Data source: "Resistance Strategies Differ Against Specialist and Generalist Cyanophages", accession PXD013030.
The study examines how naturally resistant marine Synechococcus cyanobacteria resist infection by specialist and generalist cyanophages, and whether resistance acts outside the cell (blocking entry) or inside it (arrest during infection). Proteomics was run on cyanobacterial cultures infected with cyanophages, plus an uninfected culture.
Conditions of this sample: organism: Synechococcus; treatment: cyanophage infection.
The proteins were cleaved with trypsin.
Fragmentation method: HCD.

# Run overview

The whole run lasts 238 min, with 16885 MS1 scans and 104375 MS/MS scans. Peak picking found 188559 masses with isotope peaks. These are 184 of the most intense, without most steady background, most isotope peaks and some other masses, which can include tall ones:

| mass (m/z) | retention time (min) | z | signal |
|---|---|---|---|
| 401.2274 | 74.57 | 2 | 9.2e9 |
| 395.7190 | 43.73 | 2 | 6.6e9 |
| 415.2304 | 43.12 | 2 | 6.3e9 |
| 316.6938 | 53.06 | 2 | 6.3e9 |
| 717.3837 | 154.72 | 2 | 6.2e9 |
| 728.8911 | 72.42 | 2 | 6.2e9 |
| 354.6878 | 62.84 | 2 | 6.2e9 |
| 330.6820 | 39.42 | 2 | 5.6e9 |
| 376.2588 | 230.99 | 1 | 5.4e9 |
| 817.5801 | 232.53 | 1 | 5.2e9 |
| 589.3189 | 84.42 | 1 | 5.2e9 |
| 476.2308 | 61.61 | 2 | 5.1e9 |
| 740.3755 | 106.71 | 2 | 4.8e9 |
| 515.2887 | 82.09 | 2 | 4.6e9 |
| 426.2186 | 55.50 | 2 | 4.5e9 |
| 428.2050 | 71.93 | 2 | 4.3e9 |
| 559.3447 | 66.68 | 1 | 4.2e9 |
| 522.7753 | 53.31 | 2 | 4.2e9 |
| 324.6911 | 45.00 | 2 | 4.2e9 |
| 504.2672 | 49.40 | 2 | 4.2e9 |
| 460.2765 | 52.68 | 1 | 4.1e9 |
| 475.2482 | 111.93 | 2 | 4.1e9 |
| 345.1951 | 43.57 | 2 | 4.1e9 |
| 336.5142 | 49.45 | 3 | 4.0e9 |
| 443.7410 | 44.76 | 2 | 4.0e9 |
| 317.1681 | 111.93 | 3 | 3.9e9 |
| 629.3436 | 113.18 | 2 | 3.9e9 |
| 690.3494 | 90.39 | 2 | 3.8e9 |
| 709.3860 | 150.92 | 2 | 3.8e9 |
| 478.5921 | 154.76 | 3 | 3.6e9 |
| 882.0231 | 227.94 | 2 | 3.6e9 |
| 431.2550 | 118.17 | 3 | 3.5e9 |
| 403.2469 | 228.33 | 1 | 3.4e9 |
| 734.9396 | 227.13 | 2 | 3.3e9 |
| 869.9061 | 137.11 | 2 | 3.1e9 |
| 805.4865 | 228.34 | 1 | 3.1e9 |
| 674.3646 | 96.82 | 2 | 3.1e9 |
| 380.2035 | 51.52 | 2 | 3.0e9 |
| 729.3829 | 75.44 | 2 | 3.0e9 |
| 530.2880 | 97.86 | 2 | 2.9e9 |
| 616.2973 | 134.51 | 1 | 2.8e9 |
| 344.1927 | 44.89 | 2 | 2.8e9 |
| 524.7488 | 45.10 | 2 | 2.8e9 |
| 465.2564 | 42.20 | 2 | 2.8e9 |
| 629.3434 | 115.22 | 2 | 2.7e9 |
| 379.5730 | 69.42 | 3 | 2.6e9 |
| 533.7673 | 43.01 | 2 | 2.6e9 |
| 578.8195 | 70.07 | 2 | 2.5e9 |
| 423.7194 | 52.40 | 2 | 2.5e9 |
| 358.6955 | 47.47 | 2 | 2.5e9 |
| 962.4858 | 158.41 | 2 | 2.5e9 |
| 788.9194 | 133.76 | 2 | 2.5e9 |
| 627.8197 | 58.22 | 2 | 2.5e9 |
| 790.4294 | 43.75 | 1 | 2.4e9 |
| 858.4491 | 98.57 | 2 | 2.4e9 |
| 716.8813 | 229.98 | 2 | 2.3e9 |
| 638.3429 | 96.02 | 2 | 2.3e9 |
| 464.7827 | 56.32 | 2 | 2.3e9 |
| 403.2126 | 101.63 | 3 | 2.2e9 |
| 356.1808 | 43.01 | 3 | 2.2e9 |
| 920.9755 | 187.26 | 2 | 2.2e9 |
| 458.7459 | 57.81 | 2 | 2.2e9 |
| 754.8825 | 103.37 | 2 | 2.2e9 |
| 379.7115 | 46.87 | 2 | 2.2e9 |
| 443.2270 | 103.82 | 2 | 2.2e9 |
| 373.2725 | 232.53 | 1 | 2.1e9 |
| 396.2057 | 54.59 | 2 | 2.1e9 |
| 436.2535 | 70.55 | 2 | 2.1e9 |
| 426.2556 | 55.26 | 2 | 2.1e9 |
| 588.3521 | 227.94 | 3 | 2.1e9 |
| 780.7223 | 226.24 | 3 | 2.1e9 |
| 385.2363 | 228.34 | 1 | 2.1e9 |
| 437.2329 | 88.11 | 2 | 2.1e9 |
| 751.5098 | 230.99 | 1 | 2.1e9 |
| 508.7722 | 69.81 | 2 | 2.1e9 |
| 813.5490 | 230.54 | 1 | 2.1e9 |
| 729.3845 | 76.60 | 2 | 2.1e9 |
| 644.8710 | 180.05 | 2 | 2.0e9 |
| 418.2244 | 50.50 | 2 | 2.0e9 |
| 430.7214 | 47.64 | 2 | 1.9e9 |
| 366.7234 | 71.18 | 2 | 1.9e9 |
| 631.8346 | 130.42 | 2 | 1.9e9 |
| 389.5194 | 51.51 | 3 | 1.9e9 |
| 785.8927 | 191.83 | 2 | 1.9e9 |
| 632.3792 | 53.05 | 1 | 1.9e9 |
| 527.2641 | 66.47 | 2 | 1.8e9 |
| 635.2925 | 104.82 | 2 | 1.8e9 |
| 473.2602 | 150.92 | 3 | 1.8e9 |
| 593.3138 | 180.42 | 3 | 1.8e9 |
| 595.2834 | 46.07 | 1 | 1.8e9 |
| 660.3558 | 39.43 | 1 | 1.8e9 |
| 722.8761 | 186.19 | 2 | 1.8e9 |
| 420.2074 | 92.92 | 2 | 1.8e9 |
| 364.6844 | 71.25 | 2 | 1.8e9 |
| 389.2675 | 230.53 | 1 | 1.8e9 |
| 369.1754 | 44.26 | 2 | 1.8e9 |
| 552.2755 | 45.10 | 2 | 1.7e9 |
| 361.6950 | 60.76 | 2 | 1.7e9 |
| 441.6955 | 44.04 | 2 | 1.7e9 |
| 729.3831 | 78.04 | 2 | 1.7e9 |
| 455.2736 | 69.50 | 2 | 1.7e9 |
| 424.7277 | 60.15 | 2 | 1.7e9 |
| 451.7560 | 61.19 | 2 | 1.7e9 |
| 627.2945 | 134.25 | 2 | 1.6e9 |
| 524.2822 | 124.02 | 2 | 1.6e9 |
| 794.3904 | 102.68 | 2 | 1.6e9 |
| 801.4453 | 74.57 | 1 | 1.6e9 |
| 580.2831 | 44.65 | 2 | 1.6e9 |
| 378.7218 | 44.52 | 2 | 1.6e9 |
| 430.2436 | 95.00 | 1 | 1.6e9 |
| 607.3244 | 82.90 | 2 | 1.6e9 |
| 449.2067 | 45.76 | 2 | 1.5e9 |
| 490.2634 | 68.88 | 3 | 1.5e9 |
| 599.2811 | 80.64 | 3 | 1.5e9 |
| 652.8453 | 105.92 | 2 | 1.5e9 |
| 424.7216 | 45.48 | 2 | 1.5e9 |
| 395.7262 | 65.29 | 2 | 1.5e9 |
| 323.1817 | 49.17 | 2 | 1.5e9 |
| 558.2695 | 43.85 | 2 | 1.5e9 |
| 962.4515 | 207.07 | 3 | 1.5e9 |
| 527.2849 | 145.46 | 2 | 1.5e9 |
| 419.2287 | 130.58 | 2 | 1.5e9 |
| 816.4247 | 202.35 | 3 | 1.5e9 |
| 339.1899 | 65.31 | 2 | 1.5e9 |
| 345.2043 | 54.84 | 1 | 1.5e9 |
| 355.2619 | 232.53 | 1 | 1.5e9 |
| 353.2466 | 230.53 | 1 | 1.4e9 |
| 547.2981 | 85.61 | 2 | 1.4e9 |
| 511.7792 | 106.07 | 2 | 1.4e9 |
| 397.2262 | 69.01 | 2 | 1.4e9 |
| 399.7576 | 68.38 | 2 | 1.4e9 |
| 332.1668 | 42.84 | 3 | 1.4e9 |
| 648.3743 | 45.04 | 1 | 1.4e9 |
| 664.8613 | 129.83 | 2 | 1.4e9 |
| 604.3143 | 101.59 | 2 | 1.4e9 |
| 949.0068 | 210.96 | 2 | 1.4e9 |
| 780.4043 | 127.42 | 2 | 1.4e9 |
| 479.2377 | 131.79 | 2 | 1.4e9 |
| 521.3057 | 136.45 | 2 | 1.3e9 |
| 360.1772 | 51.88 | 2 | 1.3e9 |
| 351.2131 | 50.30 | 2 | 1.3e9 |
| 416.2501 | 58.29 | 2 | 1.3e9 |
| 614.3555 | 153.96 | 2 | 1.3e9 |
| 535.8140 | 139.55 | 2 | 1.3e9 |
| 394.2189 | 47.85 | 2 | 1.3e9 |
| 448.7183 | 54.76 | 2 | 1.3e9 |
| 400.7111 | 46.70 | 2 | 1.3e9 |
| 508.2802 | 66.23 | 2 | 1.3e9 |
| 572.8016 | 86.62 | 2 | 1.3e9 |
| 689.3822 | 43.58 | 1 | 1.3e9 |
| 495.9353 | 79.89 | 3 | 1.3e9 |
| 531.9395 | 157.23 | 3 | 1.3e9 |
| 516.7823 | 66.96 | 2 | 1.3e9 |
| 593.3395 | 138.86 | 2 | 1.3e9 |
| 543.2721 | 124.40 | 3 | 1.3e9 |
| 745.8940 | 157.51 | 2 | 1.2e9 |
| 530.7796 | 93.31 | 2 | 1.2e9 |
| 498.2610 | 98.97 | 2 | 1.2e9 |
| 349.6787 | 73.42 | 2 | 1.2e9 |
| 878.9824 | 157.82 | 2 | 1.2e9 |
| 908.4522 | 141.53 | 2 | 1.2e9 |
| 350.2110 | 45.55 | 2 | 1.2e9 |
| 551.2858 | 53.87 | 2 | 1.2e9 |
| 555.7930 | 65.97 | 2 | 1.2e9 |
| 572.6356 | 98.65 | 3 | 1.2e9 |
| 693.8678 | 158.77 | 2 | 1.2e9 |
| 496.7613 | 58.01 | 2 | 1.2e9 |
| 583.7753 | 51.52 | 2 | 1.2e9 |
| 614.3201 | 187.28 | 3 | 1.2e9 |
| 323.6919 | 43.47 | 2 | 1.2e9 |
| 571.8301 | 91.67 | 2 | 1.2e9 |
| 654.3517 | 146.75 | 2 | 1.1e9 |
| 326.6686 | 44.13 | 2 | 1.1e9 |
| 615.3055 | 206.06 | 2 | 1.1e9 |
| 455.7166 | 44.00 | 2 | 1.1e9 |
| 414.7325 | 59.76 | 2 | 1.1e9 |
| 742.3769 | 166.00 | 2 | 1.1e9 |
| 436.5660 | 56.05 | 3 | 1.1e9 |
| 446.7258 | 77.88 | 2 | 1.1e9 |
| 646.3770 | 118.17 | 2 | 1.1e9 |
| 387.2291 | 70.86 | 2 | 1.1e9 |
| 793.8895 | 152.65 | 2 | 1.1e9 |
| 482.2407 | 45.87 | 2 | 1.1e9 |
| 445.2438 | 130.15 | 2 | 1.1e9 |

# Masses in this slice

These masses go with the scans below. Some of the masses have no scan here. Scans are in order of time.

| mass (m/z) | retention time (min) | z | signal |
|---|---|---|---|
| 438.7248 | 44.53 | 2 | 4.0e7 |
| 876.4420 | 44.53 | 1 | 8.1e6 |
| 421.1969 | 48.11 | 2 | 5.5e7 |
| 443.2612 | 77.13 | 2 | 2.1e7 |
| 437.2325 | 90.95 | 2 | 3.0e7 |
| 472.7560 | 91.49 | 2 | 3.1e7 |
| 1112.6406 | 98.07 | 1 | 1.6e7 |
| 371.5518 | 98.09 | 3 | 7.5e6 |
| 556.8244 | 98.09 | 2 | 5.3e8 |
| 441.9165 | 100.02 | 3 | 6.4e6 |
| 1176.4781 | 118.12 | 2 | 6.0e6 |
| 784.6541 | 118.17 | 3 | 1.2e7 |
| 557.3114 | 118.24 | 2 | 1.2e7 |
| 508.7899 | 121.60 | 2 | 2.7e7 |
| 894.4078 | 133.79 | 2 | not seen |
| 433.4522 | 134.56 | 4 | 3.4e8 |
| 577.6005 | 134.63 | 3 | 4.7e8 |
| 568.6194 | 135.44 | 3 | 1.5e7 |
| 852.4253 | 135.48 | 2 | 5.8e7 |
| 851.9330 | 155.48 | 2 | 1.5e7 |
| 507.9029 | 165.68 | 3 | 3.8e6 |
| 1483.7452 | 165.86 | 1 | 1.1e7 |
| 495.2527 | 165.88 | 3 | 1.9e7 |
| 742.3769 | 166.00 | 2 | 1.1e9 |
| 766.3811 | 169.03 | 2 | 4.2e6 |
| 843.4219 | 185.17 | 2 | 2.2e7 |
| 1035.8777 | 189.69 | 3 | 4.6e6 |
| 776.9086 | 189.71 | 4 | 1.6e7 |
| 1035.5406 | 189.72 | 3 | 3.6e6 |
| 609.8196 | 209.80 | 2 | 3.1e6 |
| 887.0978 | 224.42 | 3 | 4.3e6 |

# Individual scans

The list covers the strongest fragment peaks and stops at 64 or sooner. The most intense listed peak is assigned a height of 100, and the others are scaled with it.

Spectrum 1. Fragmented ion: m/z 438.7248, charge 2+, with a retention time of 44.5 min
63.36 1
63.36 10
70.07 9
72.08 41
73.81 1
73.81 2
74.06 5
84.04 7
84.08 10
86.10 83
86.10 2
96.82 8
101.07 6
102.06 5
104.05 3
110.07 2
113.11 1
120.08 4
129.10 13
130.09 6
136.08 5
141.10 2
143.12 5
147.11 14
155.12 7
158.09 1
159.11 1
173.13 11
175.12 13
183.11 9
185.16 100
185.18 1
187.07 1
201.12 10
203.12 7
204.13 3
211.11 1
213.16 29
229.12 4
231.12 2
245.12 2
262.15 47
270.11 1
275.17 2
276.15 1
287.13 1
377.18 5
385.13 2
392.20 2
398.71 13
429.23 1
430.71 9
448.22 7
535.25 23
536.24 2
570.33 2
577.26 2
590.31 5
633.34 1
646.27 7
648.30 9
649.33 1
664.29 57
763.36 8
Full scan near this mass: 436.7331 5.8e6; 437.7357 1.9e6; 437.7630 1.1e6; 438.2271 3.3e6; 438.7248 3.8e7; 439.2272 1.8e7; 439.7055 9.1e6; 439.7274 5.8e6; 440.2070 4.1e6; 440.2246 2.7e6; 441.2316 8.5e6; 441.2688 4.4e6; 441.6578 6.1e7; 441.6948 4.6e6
Putative peptide: LVESADSR [0.99]
Ions assigned:
- immonium V, 72.08
- immonium E-H2O, 84.04
- immonium L/I, 86.10
- immonium E, 102.06
- y1-NH3+, 158.09
- y1+, 175.12
- a2+, 185.16
- int(AD), 187.07
- int(VE-CO), 201.12
- int(VE-H2O), 211.11
- b2+, 213.16
- int(VE), 229.12
- y2-NH3+, 245.12
- y2+, 262.15
- y3+, 377.18
- y4+, 448.22
- y5+, 535.25
- y6+, 664.29
- y7+, 763.36

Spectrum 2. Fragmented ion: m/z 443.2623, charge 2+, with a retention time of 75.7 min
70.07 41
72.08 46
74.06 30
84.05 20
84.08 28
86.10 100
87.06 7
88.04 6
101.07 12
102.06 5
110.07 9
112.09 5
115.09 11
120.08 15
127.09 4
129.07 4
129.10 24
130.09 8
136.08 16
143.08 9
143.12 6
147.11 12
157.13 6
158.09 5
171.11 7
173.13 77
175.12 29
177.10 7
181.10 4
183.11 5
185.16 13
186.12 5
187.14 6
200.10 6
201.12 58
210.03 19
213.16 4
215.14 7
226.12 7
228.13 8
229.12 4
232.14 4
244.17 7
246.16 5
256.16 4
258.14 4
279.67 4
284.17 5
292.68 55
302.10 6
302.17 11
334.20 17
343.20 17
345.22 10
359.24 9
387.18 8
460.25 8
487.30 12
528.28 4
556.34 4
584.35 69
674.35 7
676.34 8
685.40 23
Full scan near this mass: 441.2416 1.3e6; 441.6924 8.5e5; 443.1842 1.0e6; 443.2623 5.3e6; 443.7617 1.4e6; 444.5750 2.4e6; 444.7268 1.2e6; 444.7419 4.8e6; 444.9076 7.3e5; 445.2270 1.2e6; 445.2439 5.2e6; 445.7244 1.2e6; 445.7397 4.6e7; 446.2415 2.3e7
Putative peptide: SLTPQLAR [0.99]
Ions assigned:
- immonium P, 70.07
- immonium T, 74.06
- immonium Q-NH3, 84.05
- immonium L/I, 86.10
- immonium Q, 101.07
- immonium R-NH3, 112.09
- y1-NH3+, 158.09
- a2+, 173.13
- y1+, 175.12
- b2-H2O+, 183.11
- int(LT-CO), 187.14
- b2+, 201.12
- int(LT), 215.14
- int(PQ), 226.12
- y2+, 246.16
- y5++, 292.68
- b3+, 302.17
- y6-H2O++, 334.20
- y6++, 343.20
- y3+, 359.24
- y4+, 487.30
- y5+, 584.35
- y6+, 685.40

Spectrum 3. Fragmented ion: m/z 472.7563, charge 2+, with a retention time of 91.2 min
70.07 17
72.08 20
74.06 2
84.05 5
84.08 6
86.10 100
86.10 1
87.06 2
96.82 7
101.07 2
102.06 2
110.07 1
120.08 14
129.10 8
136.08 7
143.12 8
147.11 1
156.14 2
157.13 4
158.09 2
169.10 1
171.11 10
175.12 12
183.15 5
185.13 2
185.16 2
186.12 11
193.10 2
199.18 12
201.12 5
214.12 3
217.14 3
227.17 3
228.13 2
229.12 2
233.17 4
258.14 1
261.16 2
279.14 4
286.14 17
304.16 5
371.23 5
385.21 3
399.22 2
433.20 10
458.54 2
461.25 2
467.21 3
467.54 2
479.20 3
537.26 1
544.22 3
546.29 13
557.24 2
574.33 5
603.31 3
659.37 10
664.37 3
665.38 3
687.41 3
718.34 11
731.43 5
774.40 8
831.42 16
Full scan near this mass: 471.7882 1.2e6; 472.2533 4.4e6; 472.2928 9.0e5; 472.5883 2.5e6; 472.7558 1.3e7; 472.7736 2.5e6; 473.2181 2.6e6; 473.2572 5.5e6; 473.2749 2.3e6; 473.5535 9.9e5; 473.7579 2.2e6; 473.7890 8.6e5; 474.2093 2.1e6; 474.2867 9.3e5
Putative peptide: LGDLIEER [0.99]
Ions assigned:
- immonium E-H2O, 84.05
- immonium L/I, 86.10
- immonium E, 102.06
- a2+, 143.12
- y1-NH3+, 158.09
- b2+, 171.11
- y1+, 175.12
- int(LI-CO), 199.18
- int(DL-CO), 201.12
- int(LI), 227.17
- int(DL), 229.12
- a3+, 258.14
- b3+, 286.14
- y2+, 304.16
- a4+, 371.23
- b4+, 399.22
- y3+, 433.20
- y4+, 546.29
- y5+, 659.37
- y6+, 774.40
- y7+, 831.42

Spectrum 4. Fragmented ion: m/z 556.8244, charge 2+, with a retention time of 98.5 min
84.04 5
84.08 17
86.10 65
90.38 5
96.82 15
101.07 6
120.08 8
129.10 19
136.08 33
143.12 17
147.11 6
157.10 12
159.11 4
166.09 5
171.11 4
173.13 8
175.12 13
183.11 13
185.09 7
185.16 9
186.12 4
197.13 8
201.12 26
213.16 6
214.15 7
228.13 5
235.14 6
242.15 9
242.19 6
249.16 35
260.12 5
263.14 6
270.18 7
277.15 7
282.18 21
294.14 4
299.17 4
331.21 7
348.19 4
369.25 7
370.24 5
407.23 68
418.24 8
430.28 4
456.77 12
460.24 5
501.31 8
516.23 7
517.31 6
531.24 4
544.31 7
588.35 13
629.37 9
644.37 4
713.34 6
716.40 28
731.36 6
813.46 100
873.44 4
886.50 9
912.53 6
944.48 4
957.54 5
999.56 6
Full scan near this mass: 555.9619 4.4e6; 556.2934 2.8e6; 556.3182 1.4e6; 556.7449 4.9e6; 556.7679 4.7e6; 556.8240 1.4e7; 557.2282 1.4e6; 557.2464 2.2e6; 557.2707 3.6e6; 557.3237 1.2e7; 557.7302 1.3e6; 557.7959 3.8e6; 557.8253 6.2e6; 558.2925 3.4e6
Putative peptide: ISVPSQAVGVR [0.99]
Ions assigned:
- immonium Q-NH3, 84.04
- immonium L/I, 86.10
- immonium Q, 101.07
- int(VG-CO), 129.10
- int(AV-CO), 143.12
- int(VG), 157.10
- int(AV), 171.11
- a2+, 173.13
- y1+, 175.12
- b2-H2O+, 183.11
- int(PS), 185.09
- int(VP), 197.13
- b2+, 201.12
- int(AVG), 228.13
- b3-H2O+, 282.18
- int(QAV), 299.17
- y3+, 331.21
- y8++, 407.23
- y4+, 430.28
- y9++, 456.77
- y5+, 501.31
- y6+, 629.37
- y7+, 716.40
- y8+, 813.46
- y9+, 912.53
- y10+, 999.56

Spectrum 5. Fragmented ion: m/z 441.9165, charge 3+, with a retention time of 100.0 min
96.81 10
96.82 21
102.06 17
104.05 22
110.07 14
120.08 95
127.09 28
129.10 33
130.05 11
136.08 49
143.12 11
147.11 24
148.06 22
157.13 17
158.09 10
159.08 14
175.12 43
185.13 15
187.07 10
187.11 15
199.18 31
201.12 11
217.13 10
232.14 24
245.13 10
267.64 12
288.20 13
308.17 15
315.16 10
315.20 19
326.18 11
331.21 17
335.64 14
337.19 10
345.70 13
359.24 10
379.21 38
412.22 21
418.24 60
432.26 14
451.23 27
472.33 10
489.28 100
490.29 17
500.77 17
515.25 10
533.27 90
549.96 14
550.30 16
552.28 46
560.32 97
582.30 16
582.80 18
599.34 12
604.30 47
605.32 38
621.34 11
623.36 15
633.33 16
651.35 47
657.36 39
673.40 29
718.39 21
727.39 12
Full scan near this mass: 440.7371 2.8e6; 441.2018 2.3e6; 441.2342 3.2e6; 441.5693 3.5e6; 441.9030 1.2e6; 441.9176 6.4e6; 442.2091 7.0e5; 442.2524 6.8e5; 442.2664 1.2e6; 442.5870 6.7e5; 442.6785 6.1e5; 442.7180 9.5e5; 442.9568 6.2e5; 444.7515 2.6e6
Putative peptide: PAAPGTGVIAGGSIR [0.99]
Ions assigned:
- y1-NH3+, 158.09
- y1+, 175.12
- y2+, 288.20
- int(GTGV), 315.16
- b4+, 337.19
- int(PGTGV), 412.22
- y4+, 432.26
- y5+, 489.28
- b7+, 552.28
- y6+, 560.32
- b8-H2O+, 633.33
- b8+, 651.35
- y7+, 673.40

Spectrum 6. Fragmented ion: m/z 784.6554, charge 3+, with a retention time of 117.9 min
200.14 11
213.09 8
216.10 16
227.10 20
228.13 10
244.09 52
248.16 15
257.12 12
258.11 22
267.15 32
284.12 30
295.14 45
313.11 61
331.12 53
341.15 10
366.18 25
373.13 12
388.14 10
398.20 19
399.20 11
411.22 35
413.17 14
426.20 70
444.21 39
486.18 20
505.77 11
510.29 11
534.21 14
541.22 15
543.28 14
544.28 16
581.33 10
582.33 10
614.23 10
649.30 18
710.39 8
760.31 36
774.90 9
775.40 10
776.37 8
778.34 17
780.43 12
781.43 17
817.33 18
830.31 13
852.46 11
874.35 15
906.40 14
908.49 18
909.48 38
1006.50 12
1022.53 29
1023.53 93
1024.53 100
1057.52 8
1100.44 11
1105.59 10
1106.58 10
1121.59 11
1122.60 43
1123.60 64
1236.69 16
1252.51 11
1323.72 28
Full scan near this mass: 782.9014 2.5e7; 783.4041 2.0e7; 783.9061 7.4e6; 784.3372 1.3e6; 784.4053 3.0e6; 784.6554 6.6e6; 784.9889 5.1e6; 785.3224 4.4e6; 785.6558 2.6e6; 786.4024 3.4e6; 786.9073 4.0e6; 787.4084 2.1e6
Putative peptide: FFAPDAEQSSDGPEGGPEGSDQQ [0.90]
Ions assigned:
- y2-H2O+, 257.12
- y2-NH3+, 258.11
- a2+, 267.15
- b2+, 295.14
- b3+, 366.18
- y3-NH3+, 373.13
- y5+, 534.21
- b6+, 649.30
- y7+, 760.31
- b7+, 778.34
- y8+, 817.33
- y9+, 874.35
- b8+, 906.40
- y11+, 1100.44
- b12+, 1252.51

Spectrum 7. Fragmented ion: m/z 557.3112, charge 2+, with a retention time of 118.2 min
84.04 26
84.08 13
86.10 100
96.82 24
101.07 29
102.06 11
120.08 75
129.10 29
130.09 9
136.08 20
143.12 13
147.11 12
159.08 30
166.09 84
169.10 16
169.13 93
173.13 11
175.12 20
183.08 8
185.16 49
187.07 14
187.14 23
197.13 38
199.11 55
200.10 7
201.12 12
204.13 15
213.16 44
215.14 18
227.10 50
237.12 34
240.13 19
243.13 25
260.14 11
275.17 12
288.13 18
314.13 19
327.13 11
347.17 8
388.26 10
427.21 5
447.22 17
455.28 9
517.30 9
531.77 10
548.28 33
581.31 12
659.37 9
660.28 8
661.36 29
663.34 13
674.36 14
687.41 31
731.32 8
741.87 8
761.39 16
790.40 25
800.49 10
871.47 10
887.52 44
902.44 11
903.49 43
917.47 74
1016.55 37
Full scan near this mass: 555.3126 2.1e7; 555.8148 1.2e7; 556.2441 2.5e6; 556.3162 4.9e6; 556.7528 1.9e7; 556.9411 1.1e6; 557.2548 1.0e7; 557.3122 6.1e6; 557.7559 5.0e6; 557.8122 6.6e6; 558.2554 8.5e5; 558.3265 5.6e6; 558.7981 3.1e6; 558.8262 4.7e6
Putative peptide: PESIGIELAGK [0.99]
Ions assigned:
- immonium E-H2O, 84.04
- immonium K-NH3, 84.08
- immonium L/I, 86.10
- immonium E, 102.06
- y1-H2O+, 129.10
- y1-NH3+, 130.09
- y1+, 147.11
- a2+, 199.11
- y2+, 204.13
- b2+, 227.10
- y3+, 275.17
- b3+, 314.13
- y4+, 388.26
- b4+, 427.21
- y5+, 517.30
- y7+, 687.41
- y8+, 800.49
- y9+, 887.52
- y10+, 1016.55

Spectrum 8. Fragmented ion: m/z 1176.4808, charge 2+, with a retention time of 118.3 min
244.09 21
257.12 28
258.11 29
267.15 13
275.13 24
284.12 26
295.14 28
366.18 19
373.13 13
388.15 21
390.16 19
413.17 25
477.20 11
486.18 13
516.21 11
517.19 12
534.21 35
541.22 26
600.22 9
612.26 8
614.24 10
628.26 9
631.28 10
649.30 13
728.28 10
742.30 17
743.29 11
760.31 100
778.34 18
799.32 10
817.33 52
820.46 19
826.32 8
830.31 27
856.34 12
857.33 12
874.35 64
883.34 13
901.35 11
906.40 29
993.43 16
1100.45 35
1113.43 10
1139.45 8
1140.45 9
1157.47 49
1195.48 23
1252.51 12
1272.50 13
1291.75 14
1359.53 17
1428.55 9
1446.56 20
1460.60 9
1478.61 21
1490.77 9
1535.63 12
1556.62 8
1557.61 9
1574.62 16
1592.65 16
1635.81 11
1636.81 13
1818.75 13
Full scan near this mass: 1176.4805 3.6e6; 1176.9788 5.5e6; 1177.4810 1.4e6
The same neutral mass as scan 6, in a different charge state and at about the same time. Recurring here: scan 6's b7+, b8+, b12+, y5+, y7+, y8+, y9+ and y11+.
Putative peptide: FFAPDAEQSSDGPEGGPEGSDQQ [0.99]
Ions assigned:
- int(DQ), 244.09
- y2-H2O+, 257.12
- y2-NH3+, 258.11
- a2+, 267.15
- y2+, 275.13
- int(APD), 284.12
- b2+, 295.14
- b3+, 366.18
- y3-NH3+, 373.13
- int(GSDQ), 388.15
- y3+, 390.16
- int(PDAE), 413.17
- y4+, 477.20
- int(PEGSD), 486.18
- y5-H2O+, 516.21
- y5-NH3+, 517.19
- y5+, 534.21
- int(PDAEQ), 541.22
- int(PEGSDQ), 614.24
- int(PDAEQS), 628.26
- b6+, 649.30
- y7-H2O+, 742.30
- y7-NH3+, 743.29
- y7+, 760.31
- b7+, 778.34
- y8-H2O+, 799.32
- y8+, 817.33
- y9-H2O+, 856.34
- y9-NH3+, 857.33
- y9+, 874.35
- b8+, 906.40
- b9+, 993.43
- y11+, 1100.45
- y12-H2O+, 1139.45
- y12-NH3+, 1140.45
- y12+, 1157.47
- b11+, 1195.48
- b12+, 1252.51
- y13+, 1272.50
- y14+, 1359.53
- y15-H2O+, 1428.55
- y15+, 1446.56
- b14-H2O+, 1460.60
- b14+, 1478.61
- b15+, 1535.63
- y16-H2O+, 1556.62
- y16+, 1574.62
- b16+, 1592.65
- b18+, 1818.75

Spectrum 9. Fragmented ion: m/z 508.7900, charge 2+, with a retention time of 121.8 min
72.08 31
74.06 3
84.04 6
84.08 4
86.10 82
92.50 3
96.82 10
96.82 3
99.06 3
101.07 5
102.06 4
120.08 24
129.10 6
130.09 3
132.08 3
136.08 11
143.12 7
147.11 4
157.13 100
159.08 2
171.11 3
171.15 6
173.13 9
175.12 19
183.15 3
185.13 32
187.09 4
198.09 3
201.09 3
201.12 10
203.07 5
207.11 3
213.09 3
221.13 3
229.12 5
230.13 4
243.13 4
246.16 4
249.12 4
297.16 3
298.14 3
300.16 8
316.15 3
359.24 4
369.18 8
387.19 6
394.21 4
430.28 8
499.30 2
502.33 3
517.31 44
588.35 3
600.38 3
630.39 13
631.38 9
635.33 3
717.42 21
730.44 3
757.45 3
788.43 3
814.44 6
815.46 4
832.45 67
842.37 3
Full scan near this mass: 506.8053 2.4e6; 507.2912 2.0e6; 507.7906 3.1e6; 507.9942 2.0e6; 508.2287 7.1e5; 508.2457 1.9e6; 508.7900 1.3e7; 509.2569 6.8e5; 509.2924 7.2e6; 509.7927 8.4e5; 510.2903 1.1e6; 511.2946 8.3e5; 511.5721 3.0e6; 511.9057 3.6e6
Putative peptide: AIDSLSALAR [0.99]
Ions assigned:
- immonium L/I, 86.10
- a2+, 157.13
- int(SA), 159.08
- int(SL-CO), 173.13
- y1+, 175.12
- b2+, 185.13
- int(SL), 201.12
- int(DS), 203.07
- y2+, 246.16
- int(IDS-H2O), 298.14
- b3+, 300.16
- int(IDS), 316.15
- y3+, 359.24
- b4-H2O+, 369.18
- b4+, 387.19
- y4+, 430.28
- y5-H2O+, 499.30
- y5+, 517.31
- y6+, 630.39
- y7+, 717.42
- y8-H2O+, 814.44
- y8+, 832.45

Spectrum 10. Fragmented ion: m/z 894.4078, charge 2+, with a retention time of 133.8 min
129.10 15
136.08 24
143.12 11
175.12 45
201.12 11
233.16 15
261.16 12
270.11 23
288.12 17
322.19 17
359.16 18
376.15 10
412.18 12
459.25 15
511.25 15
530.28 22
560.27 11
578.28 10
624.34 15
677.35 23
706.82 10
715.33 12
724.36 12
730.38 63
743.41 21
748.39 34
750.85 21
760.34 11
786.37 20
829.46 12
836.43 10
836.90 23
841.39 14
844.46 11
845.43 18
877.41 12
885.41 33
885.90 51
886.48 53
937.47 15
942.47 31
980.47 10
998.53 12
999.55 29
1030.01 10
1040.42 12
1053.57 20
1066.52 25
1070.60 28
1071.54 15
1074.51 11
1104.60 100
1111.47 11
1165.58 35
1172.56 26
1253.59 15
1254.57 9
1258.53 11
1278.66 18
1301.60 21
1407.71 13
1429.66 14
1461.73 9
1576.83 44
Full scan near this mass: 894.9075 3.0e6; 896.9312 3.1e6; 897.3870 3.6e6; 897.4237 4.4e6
Putative peptide: DTAAQETEH(cam)AFAHFR [0.90]
Ions assigned:
- y1+, 175.12
- b3-H2O+, 270.11
- b3+, 288.12
- y2+, 322.19
- b4+, 359.16
- y3+, 459.25
- y4+, 530.28
- y5+, 677.35
- y11-NH3++, 706.82
- y11++, 715.33
- y6+, 748.39
- y12++, 750.85
- y13++, 786.37
- y14++, 836.90
- p-H2O++, 885.41
- p-NH3++, 885.90
- y7+, 942.47
- b9+, 1040.42
- b10+, 1111.47
- y9+, 1172.56
- b11+, 1258.53
- y10+, 1301.60
- y11+, 1429.66

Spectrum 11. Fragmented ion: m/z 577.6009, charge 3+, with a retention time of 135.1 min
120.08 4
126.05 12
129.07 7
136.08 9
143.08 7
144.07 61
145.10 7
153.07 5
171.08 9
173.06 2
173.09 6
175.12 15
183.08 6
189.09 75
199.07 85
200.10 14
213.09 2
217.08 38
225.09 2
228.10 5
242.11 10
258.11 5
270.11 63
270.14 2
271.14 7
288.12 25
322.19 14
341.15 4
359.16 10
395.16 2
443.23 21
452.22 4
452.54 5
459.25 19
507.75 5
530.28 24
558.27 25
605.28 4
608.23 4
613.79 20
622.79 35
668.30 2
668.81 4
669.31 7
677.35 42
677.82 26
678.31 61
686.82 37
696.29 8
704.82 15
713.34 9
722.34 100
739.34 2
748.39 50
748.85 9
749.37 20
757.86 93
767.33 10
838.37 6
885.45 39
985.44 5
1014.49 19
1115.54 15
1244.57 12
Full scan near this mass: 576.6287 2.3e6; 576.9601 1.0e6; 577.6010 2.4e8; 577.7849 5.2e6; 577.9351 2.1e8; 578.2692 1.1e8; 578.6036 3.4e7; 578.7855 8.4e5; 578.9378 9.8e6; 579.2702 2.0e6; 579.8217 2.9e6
Relative to scan 10, the neutral mass is about 57.02 Da lighter. Shared peaks include scan 10's b3+, b4+, y1+, y2+, y3+, y4+, y5+ and y6+. Shifted by that mass, divided by the ion's charge: that scan's y7+ to 885.45, y9+ to 1115.54, y10+ to 1244.57, y11++ to 686.82, y12++ to 722.34.
Putative peptide: DTAAQETEHAFAHFR [0.99]
Ions assigned:
- immonium F, 120.08
- int(AA), 143.08
- int(TA-CO), 145.10
- int(TA), 173.09
- y1+, 175.12
- a2+, 189.09
- b2-H2O+, 199.07
- int(AQ), 200.10
- b2+, 217.08
- int(QE), 258.11
- b3-H2O+, 270.11
- int(AAQ), 271.14
- b3+, 288.12
- y2+, 322.19
- b4-H2O+, 341.15
- b4+, 359.16
- y7++, 443.23
- y3+, 459.25
- y8++, 507.75
- y4+, 530.28
- y9++, 558.27
- y10-H2O++, 613.79
- y10++, 622.79
- y5+, 677.35
- y11-H2O++, 677.82
- y11-NH3++, 678.31
- y11++, 686.82
- y12-H2O++, 713.34
- y12++, 722.34
- y6+, 748.39
- y13-H2O++, 748.85
- y13++, 757.86
- y7+, 885.45
- y8+, 1014.49
- y9+, 1115.54
- y10+, 1244.57

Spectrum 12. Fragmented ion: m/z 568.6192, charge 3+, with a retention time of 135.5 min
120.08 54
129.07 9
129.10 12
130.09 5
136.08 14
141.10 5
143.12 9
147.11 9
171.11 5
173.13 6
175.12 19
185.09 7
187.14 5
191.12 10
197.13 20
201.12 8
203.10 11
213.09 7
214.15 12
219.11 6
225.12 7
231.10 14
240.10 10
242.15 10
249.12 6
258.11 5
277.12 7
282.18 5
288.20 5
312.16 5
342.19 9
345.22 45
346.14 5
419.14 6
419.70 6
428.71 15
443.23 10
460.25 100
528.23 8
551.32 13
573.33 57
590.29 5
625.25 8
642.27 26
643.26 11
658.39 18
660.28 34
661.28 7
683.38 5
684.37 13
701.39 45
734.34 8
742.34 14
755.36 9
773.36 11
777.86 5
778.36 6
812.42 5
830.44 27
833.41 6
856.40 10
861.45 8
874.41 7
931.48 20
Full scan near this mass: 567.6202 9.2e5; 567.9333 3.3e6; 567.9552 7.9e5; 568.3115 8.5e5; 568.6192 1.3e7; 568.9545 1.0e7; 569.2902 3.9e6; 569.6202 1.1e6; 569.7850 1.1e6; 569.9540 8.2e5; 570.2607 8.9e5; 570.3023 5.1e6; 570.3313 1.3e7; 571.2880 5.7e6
Putative peptide: QLSDTDITEQIN(deam)GLR [0.99]
Ions assigned:
- int(GL-CO), 143.12
- int(GL), 171.11
- int(LS-CO), 173.13
- y1+, 175.12
- int(LS), 201.12
- int(TE-CO), 203.10
- int(TE-H2O), 213.09
- a2+, 214.15
- b2-NH3+, 225.12
- int(TE), 231.10
- int(EQ-H2O), 240.10
- b2+, 242.15
- int(EQ), 258.11
- y2+, 288.20
- b3-NH3+, 312.16
- y3+, 345.22
- int(SDTD), 419.14
- y4-NH3+, 443.23
- y4+, 460.25
- b5-NH3+, 528.23
- y5+, 573.33
- b6-H2O+, 642.27
- b6-NH3+, 643.26
- b6+, 660.28
- y6-NH3+, 684.37
- y6+, 701.39
- b7-H2O+, 755.36
- b7+, 773.36
- y7+, 830.44
- b8-H2O+, 856.40
- y8+, 931.48

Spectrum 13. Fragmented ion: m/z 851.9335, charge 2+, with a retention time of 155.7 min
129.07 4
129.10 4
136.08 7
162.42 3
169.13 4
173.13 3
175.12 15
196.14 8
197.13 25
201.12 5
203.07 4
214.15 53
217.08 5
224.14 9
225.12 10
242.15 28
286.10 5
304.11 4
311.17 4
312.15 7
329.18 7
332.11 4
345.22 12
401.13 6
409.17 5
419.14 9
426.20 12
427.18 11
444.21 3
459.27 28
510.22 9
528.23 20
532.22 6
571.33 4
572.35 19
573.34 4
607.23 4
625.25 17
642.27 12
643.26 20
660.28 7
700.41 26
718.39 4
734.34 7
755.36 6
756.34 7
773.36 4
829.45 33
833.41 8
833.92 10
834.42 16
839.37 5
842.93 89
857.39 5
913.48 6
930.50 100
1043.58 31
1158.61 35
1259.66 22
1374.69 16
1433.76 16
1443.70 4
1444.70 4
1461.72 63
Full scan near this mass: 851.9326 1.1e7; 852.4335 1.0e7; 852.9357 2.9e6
Against scan 12, this peptide measures about 0.98 Da lighter. Shared peaks include that scan's b2+, b6+, b7+, y1+ and y3+. Shifted by that mass: scan 12's y4+ to 459.27, y5+ to 572.35, y6+ to 700.41, y7+ to 829.45, y8+ to 930.50.
Putative peptide: QLSDTDITEQINGLR [0.99]
Ions assigned:
- int(LS-CO), 173.13
- y1+, 175.12
- int(LS), 201.12
- int(SD), 203.07
- a2+, 214.15
- int(DT), 217.08
- b2-H2O+, 224.14
- b2-NH3+, 225.12
- b2+, 242.15
- int(SDT-H2O), 286.10
- int(SDT), 304.11
- b3-H2O+, 311.17
- b3-NH3+, 312.15
- b3+, 329.18
- int(DTD), 332.11
- y3+, 345.22
- int(SDTD), 419.14
- b4-H2O+, 426.20
- b4-NH3+, 427.18
- b4+, 444.21
- y4+, 459.27
- b5-NH3+, 528.23
- y5+, 572.35
- b6-H2O+, 642.27
- b6-NH3+, 643.26
- b6+, 660.28
- y6+, 700.41
- b7-H2O+, 755.36
- b7-NH3+, 756.34
- b7+, 773.36
- y7+, 829.45
- p-H2O++, 842.93
- b8-NH3+, 857.39
- y8+, 930.50
- y9+, 1043.58
- y10+, 1158.61
- y11+, 1259.66
- y12+, 1374.69
- y13-H2O+, 1443.70
- y13-NH3+, 1444.70
- y13+, 1461.72

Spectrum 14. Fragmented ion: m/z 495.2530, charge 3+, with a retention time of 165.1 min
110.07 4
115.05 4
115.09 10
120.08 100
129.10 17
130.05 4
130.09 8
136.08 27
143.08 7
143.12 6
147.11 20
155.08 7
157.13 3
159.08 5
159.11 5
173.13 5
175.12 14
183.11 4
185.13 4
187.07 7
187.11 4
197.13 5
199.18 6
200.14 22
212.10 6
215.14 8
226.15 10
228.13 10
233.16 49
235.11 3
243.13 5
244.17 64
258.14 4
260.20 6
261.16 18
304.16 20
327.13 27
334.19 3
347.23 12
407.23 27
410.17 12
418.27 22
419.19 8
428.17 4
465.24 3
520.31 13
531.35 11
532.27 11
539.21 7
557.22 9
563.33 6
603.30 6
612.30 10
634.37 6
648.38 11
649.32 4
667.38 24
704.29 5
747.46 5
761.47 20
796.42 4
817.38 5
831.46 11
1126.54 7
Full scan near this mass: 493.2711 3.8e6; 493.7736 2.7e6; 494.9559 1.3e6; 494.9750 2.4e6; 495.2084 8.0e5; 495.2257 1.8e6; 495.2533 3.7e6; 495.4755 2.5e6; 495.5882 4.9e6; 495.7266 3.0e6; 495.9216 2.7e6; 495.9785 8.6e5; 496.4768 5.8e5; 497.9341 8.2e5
Putative peptide: IFPGGDTEFLYPK [0.99]
Ions assigned:
- int(GG), 115.05
- immonium F, 120.08
- y1-H2O+, 129.10
- y1-NH3+, 130.09
- immonium Y, 136.08
- y1+, 147.11
- int(PG), 155.08
- int(PGG), 212.10
- y2-H2O+, 226.15
- a2+, 233.16
- y2+, 244.17
- b2+, 261.16
- int(PGGD), 327.13
- y5++, 334.19
- y3+, 407.23
- int(PGGDT), 428.17
- y4+, 520.31
- int(PGGDTE), 557.22
- y11-H2O++, 603.30
- y11++, 612.30
- y5+, 667.38
- y6+, 796.42
- b8+, 817.38
- y10+, 1126.54

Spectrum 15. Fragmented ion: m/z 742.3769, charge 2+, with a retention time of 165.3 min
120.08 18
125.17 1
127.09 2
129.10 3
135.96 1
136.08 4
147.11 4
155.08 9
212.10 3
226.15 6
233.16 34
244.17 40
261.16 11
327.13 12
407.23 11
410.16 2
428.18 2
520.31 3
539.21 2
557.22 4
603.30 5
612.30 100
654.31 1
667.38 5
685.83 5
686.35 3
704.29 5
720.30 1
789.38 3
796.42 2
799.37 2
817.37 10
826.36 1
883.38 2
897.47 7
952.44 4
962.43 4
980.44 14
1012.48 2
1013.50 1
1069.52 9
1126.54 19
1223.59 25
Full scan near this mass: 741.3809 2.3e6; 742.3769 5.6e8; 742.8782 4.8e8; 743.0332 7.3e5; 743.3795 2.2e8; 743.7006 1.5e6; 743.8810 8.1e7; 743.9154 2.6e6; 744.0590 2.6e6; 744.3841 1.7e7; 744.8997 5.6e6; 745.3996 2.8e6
The same neutral mass as scan 14, in a different charge state and at about the same time. Shared peaks include that scan's y1+, y2+, y3+, y4+, y5+, y6+, y10+ and y11++.
Putative peptide: IFPGGDTEFLYPK [0.99]
Ions assigned:
- immonium F, 120.08
- int(PG-CO), 127.09
- y1-H2O+, 129.10
- immonium Y, 136.08
- y1+, 147.11
- int(PG), 155.08
- int(PGG), 212.10
- y2-H2O+, 226.15
- a2+, 233.16
- y2+, 244.17
- b2+, 261.16
- int(PGGD), 327.13
- y3+, 407.23
- int(PGGDT), 428.18
- y4+, 520.31
- int(PGGDTE), 557.22
- y11-H2O++, 603.30
- y11++, 612.30
- y5+, 667.38
- y12++, 685.83
- a8+, 789.38
- y6+, 796.42
- b8+, 817.37
- y7+, 897.47
- y9+, 1069.52
- y10+, 1126.54
- y11+, 1223.59

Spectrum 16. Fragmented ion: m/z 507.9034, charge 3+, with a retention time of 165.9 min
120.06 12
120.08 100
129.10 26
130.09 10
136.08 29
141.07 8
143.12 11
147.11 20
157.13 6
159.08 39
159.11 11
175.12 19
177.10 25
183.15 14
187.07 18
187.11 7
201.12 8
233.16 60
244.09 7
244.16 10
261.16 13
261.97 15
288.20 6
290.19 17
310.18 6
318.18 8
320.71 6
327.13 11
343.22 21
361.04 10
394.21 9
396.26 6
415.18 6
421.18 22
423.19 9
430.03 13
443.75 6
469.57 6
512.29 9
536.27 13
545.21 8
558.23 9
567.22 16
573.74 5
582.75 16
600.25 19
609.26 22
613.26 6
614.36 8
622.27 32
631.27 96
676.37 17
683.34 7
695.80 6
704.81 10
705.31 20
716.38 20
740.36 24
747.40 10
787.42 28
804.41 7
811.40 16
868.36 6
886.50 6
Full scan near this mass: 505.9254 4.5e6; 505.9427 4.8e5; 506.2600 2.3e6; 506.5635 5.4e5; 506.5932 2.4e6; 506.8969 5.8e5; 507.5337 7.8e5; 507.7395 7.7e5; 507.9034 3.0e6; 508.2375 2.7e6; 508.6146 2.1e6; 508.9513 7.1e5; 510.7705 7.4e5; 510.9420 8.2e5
Putative peptide: IFPGGDTEFLYPK plus a calcium ion in place of two protons (+37.947 Da), site not determined [0.40]
Ions assigned:
- immonium F, 120.08
- y1-H2O+, 129.10
- y1-NH3+, 130.09
- immonium Y, 136.08
- y1+, 147.11
- a2+, 233.16
- y2+, 244.16
- b2+, 261.16
- int(PGGD), 327.13
- y11+++, 421.18
- y10-H2O++, 573.74
- y10++, 582.75
- y11-H2O++, 622.27
- y11++, 631.27
- y12-H2O++, 695.80
- y12++, 704.81

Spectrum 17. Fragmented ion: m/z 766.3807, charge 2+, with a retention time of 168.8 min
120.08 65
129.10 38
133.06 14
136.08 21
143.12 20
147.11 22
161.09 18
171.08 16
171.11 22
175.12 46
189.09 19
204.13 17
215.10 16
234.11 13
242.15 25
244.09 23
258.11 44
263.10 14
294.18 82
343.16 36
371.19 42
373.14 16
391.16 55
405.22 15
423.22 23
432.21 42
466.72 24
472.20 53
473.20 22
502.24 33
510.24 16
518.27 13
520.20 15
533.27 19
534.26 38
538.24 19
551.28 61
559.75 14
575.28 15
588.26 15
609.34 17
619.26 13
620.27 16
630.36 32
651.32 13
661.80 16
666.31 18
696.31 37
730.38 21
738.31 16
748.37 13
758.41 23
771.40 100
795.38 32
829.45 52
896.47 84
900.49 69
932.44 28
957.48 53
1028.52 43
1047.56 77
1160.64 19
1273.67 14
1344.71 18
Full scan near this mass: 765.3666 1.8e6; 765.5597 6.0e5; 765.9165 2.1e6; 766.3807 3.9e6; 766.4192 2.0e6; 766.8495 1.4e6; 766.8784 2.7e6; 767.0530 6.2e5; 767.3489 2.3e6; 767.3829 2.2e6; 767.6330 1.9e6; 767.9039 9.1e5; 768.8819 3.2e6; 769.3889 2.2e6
Putative peptide: FDQLAWPEIQER [0.99]
Ions assigned:
- immonium F, 120.08
- y1+, 175.12
- b2+, 263.10
- b3+, 391.16
- b5+, 575.28
- y6+, 771.40
- y7+, 957.48
- y8+, 1028.52
Likely also present: IGAELFAAQGLAVDR/2 at m/z 765.92, with b2+ 171.11, b3+ 242.15, b4+ 371.19, y6+ 630.36, y8+ 829.45, y9+ 900.49, y10+ 1047.56, y11+ 1160.64

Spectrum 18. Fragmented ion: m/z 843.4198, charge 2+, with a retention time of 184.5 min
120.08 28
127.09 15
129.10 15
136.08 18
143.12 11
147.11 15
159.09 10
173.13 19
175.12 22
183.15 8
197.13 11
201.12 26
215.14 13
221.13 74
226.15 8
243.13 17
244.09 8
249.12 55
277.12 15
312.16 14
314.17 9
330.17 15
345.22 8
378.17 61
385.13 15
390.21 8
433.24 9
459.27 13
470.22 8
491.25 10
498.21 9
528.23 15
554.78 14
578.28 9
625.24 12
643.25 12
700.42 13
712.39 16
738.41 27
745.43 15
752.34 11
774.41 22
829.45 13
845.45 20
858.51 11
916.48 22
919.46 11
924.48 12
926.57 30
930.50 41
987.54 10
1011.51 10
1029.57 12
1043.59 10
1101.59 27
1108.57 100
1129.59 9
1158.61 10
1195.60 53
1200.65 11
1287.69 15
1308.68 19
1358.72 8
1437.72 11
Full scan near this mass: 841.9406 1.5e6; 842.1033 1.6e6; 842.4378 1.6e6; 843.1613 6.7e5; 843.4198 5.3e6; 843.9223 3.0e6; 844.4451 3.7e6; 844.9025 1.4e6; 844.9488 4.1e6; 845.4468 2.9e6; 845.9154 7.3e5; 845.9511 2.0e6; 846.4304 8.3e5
Against scan 13, this peptide measures about 17.03 Da lighter. Shared peaks include that scan's y1+, y3+, y4+, y6+, y7+, y8+, y9+ and y10+. Moved by the same mass: scan 13's b3+ to 312.16, b6+ to 643.25.
Putative peptide: (pyro)-QLSDTDITEQINGLR [0.99]
Ions assigned:
- y1+, 175.12
- a2+, 197.13
- b3+, 312.16
- y3+, 345.22
- y4+, 459.27
- b5+, 528.23
- b6-H2O+, 625.24
- b6+, 643.25
- y6+, 700.42
- y7+, 829.45
- y8+, 930.50
- y9+, 1043.59
- y10+, 1158.61

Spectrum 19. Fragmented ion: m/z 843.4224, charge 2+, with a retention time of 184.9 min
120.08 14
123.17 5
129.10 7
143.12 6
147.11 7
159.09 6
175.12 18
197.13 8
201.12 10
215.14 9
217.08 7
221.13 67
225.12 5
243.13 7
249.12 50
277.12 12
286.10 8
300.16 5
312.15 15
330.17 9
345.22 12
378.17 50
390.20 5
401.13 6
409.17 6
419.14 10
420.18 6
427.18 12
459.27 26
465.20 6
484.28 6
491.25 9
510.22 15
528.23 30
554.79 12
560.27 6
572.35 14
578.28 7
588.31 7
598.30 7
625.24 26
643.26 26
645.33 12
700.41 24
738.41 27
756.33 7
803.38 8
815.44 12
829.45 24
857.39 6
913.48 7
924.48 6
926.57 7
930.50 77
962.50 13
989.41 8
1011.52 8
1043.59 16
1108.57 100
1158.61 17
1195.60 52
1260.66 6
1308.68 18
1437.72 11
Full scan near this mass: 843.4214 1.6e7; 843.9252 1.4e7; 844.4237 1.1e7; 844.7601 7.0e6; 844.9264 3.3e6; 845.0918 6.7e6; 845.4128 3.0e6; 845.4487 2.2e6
Same precursor as scan 18 and at about the same time. Recurring here: that scan's y1+, y3+, y4+, y6+, y7+, y8+, y9+ and y10+.
Putative peptide: (pyro)-QLSDTDITEQINGLR [0.99]
Ions assigned:
- y1+, 175.12
- a2+, 197.13
- b2+, 225.12
- b3+, 312.15
- int(TDI), 330.17
- y3+, 345.22
- b4-H2O+, 409.17
- int(SDTD), 419.14
- b4+, 427.18
- y4+, 459.27
- b5-H2O+, 510.22
- b5+, 528.23
- y5+, 572.35
- b6-H2O+, 625.24
- b6+, 643.26
- y6+, 700.41
- b7+, 756.33
- y7+, 829.45
- b8+, 857.39
- y8-NH3+, 913.48
- y8+, 930.50
- y9+, 1043.59
- y10+, 1158.61

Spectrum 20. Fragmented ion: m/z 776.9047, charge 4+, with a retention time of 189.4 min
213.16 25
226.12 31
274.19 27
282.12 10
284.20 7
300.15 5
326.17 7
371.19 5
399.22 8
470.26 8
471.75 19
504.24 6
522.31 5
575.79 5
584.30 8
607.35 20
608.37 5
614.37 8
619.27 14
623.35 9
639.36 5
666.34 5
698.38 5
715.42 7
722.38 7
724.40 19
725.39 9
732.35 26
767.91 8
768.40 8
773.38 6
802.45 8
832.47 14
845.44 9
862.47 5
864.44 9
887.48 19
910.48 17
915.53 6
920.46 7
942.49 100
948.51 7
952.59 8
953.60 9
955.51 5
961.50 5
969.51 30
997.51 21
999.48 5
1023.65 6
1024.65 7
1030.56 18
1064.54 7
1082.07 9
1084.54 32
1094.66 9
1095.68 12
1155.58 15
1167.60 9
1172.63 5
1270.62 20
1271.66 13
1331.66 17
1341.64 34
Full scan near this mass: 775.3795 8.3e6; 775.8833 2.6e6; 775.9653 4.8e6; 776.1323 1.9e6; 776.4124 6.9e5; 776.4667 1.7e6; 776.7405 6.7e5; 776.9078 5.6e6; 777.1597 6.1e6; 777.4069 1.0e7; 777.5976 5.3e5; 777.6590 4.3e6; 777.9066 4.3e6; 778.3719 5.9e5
Putative peptide: FGKPLATSLDWDPNKGPLPQPLIDDDVR [0.99]
Ions assigned:
- int(PQ), 226.12
- y2+, 274.19
- y8++, 471.75
- y4+, 504.24
- y10-NH3++, 575.79
- y10++, 584.30
- int(PNKGPL), 607.35
- b6+, 614.37
- y5+, 619.27
- b12++, 666.34
- b7+, 715.42
- y6+, 732.35
- y20+++, 768.40
- b8+, 802.45
- y7+, 845.44
- b16++, 864.44
- y16++, 887.48
- b9+, 915.53
- y8+, 942.49
- b18++, 969.51
- b10+, 1030.56
- b20++, 1082.07
- y10+, 1167.60
- b12+, 1331.66
Likely also present: VLADASSWTTSFLR/2 at m/z 777.40, with b2+ 213.16, b3+ 284.20, b4+ 399.22, b5+ 470.26, y5+ 623.35, y6+ 724.40, y7+ 910.48, y8+ 997.51, y9+ 1084.54, y10+ 1155.58, y12+ 1341.64

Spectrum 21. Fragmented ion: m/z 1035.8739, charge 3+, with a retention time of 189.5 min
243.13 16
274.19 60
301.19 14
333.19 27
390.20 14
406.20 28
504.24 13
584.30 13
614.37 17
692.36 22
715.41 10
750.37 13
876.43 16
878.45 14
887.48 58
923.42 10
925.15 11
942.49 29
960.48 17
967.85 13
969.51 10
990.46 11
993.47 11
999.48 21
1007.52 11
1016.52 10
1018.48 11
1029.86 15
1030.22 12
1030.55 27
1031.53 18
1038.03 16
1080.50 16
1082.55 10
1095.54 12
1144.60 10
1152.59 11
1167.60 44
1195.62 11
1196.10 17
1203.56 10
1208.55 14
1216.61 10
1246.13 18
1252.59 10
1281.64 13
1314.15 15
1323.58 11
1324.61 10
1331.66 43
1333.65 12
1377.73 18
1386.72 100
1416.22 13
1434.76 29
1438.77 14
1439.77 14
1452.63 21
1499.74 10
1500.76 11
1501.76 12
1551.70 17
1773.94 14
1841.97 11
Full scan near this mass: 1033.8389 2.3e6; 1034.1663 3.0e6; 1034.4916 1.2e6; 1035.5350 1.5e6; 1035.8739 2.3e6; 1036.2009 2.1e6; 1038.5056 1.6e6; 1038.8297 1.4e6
Putative peptide: FGKPLATSLDWDPNKGPLPQPLIDDDVR via the M+1 peak [0.99]
Ions assigned:
- y2+, 274.19
- b3+, 333.19
- y4+, 504.24
- y10++, 584.30
- b6+, 614.37
- b7+, 715.41
- y16++, 887.48
- y8+, 942.49
- b18++, 969.51
- p-NH3+++, 1029.86
- b10+, 1030.55
- y18++, 1038.03
- y19++, 1095.54
- y10+, 1167.60
- y21++, 1195.62
- y22++, 1246.13
- y23++, 1281.64
- b12+, 1331.66
- y12+, 1377.73
- y25++, 1386.72
- b26++, 1416.22
- y13+, 1434.76
- y16+, 1773.94

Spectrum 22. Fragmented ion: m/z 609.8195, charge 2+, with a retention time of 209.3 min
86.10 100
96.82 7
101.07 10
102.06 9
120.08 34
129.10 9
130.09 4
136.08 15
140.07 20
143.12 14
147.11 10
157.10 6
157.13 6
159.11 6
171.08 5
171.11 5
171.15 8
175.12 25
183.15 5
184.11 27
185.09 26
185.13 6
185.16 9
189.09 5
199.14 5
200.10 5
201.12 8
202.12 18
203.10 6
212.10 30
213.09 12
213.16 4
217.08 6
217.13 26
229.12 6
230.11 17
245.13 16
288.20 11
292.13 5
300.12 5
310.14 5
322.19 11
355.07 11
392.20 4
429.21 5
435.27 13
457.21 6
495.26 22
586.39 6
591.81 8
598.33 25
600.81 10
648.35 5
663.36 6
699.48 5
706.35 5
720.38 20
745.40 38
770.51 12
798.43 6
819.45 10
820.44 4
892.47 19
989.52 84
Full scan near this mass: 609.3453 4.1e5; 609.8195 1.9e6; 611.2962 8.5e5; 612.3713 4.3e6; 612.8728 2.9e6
Putative peptide: QTPFFYIFR [0.99]
Ions assigned:
- immonium L/I, 86.10
- a1+, 101.07
- immonium F, 120.08
- immonium Y, 136.08
- y1+, 175.12
- a2+, 202.12
- b2-H2O+, 212.10
- b2-NH3+, 213.09
- int(PF-CO), 217.13
- b2+, 230.11
- int(PF), 245.13
- b3-NH3+, 310.14
- y2+, 322.19
- int(PFF), 392.20
- y3+, 435.27
- b4-NH3+, 457.21
- y7++, 495.26
- y4+, 598.33
- p-H2O++, 600.81
- y5+, 745.40
- y6+, 892.47
- y7+, 989.52

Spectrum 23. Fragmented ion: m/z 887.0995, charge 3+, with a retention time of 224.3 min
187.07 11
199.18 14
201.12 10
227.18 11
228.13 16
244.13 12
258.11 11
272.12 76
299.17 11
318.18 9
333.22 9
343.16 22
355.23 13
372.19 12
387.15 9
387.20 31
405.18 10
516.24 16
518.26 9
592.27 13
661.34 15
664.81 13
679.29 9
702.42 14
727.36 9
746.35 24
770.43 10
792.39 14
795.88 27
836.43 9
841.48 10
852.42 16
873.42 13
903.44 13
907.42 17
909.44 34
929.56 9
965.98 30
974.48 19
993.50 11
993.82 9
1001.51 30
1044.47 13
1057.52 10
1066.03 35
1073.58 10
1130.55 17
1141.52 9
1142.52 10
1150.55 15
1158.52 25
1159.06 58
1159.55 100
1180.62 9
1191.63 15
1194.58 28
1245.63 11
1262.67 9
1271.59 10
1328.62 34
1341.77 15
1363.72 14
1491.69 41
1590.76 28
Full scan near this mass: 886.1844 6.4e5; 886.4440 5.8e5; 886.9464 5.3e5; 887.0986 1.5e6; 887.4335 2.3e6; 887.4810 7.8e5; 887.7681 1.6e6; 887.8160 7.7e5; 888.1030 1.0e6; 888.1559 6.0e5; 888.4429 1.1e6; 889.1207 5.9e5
Putative peptide: GDVAGEEALNIVYGINHDLYEPDR [0.90]
Ions assigned:
- int(GE), 187.07
- int(LN), 228.13
- a3+, 244.13
- int(AGE), 258.11
- b3+, 272.12
- int(ALN), 299.17
- b4+, 343.16
- int(AGEE), 387.15
- y3+, 387.20
- y4+, 516.24
- y11++, 664.81
- y12++, 746.35
- y6+, 792.39
- y13++, 795.88
- y14++, 852.42
- y7+, 907.42
- y15++, 909.44
- y16++, 965.98
- y17++, 1001.51
- y8+, 1044.47
- y18-NH3++, 1057.52
- y18++, 1066.03
- y19++, 1130.55
- y20-NH3++, 1150.55
- y9+, 1158.52
- y20++, 1159.06
- y20++ M+1, 1159.55
- y21++, 1194.58
- y10+, 1271.59
- y11+, 1328.62
- y12+, 1491.69
- y13+, 1590.76

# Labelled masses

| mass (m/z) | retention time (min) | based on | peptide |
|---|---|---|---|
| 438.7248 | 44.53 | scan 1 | LVESADSR |
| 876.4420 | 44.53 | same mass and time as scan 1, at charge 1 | LVESADSR |
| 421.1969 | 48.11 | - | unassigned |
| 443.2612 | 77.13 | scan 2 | SLTPQLAR |
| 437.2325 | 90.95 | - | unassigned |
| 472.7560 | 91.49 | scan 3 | LGDLIEER |
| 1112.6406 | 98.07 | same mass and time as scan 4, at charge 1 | ISVPSQAVGVR |
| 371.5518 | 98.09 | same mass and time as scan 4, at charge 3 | ISVPSQAVGVR |
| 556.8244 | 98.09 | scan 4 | ISVPSQAVGVR |
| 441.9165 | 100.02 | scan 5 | PAAPGTGVIAGGSIR |
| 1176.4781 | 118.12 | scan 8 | FFAPDAEQSSDGPEGGPEGSDQQ |
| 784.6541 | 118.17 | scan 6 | FFAPDAEQSSDGPEGGPEGSDQQ |
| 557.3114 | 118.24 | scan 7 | PESIGIELAGK |
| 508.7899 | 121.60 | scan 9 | AIDSLSALAR |
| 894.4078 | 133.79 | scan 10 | DTAAQETEH(cam)AFAHFR |
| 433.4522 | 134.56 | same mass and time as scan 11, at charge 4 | DTAAQETEHAFAHFR |
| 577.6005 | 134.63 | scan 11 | DTAAQETEHAFAHFR |
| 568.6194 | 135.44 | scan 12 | QLSDTDITEQIN(deam)GLR |
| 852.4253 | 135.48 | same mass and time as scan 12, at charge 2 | QLSDTDITEQIN(deam)GLR |
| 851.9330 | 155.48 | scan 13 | QLSDTDITEQINGLR |
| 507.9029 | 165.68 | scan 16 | IFPGGDTEFLYPK, carrying a calcium ion in place of two protons (+37.947 Da) at an undetermined site (only a guess) |
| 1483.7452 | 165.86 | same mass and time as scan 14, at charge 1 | IFPGGDTEFLYPK |
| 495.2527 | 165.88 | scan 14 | IFPGGDTEFLYPK |
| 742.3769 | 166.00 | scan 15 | IFPGGDTEFLYPK |
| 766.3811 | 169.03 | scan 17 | FDQLAWPEIQER |
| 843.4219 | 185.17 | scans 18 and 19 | (pyro)-QLSDTDITEQINGLR |
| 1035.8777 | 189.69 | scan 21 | FGKPLATSLDWDPNKGPLPQPLIDDDVR via the M+1 peak |
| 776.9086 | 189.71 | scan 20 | FGKPLATSLDWDPNKGPLPQPLIDDDVR |
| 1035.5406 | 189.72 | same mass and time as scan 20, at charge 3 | FGKPLATSLDWDPNKGPLPQPLIDDDVR |
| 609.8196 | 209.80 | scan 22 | QTPFFYIFR |
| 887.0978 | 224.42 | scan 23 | GDVAGEEALNIVYGINHDLYEPDR |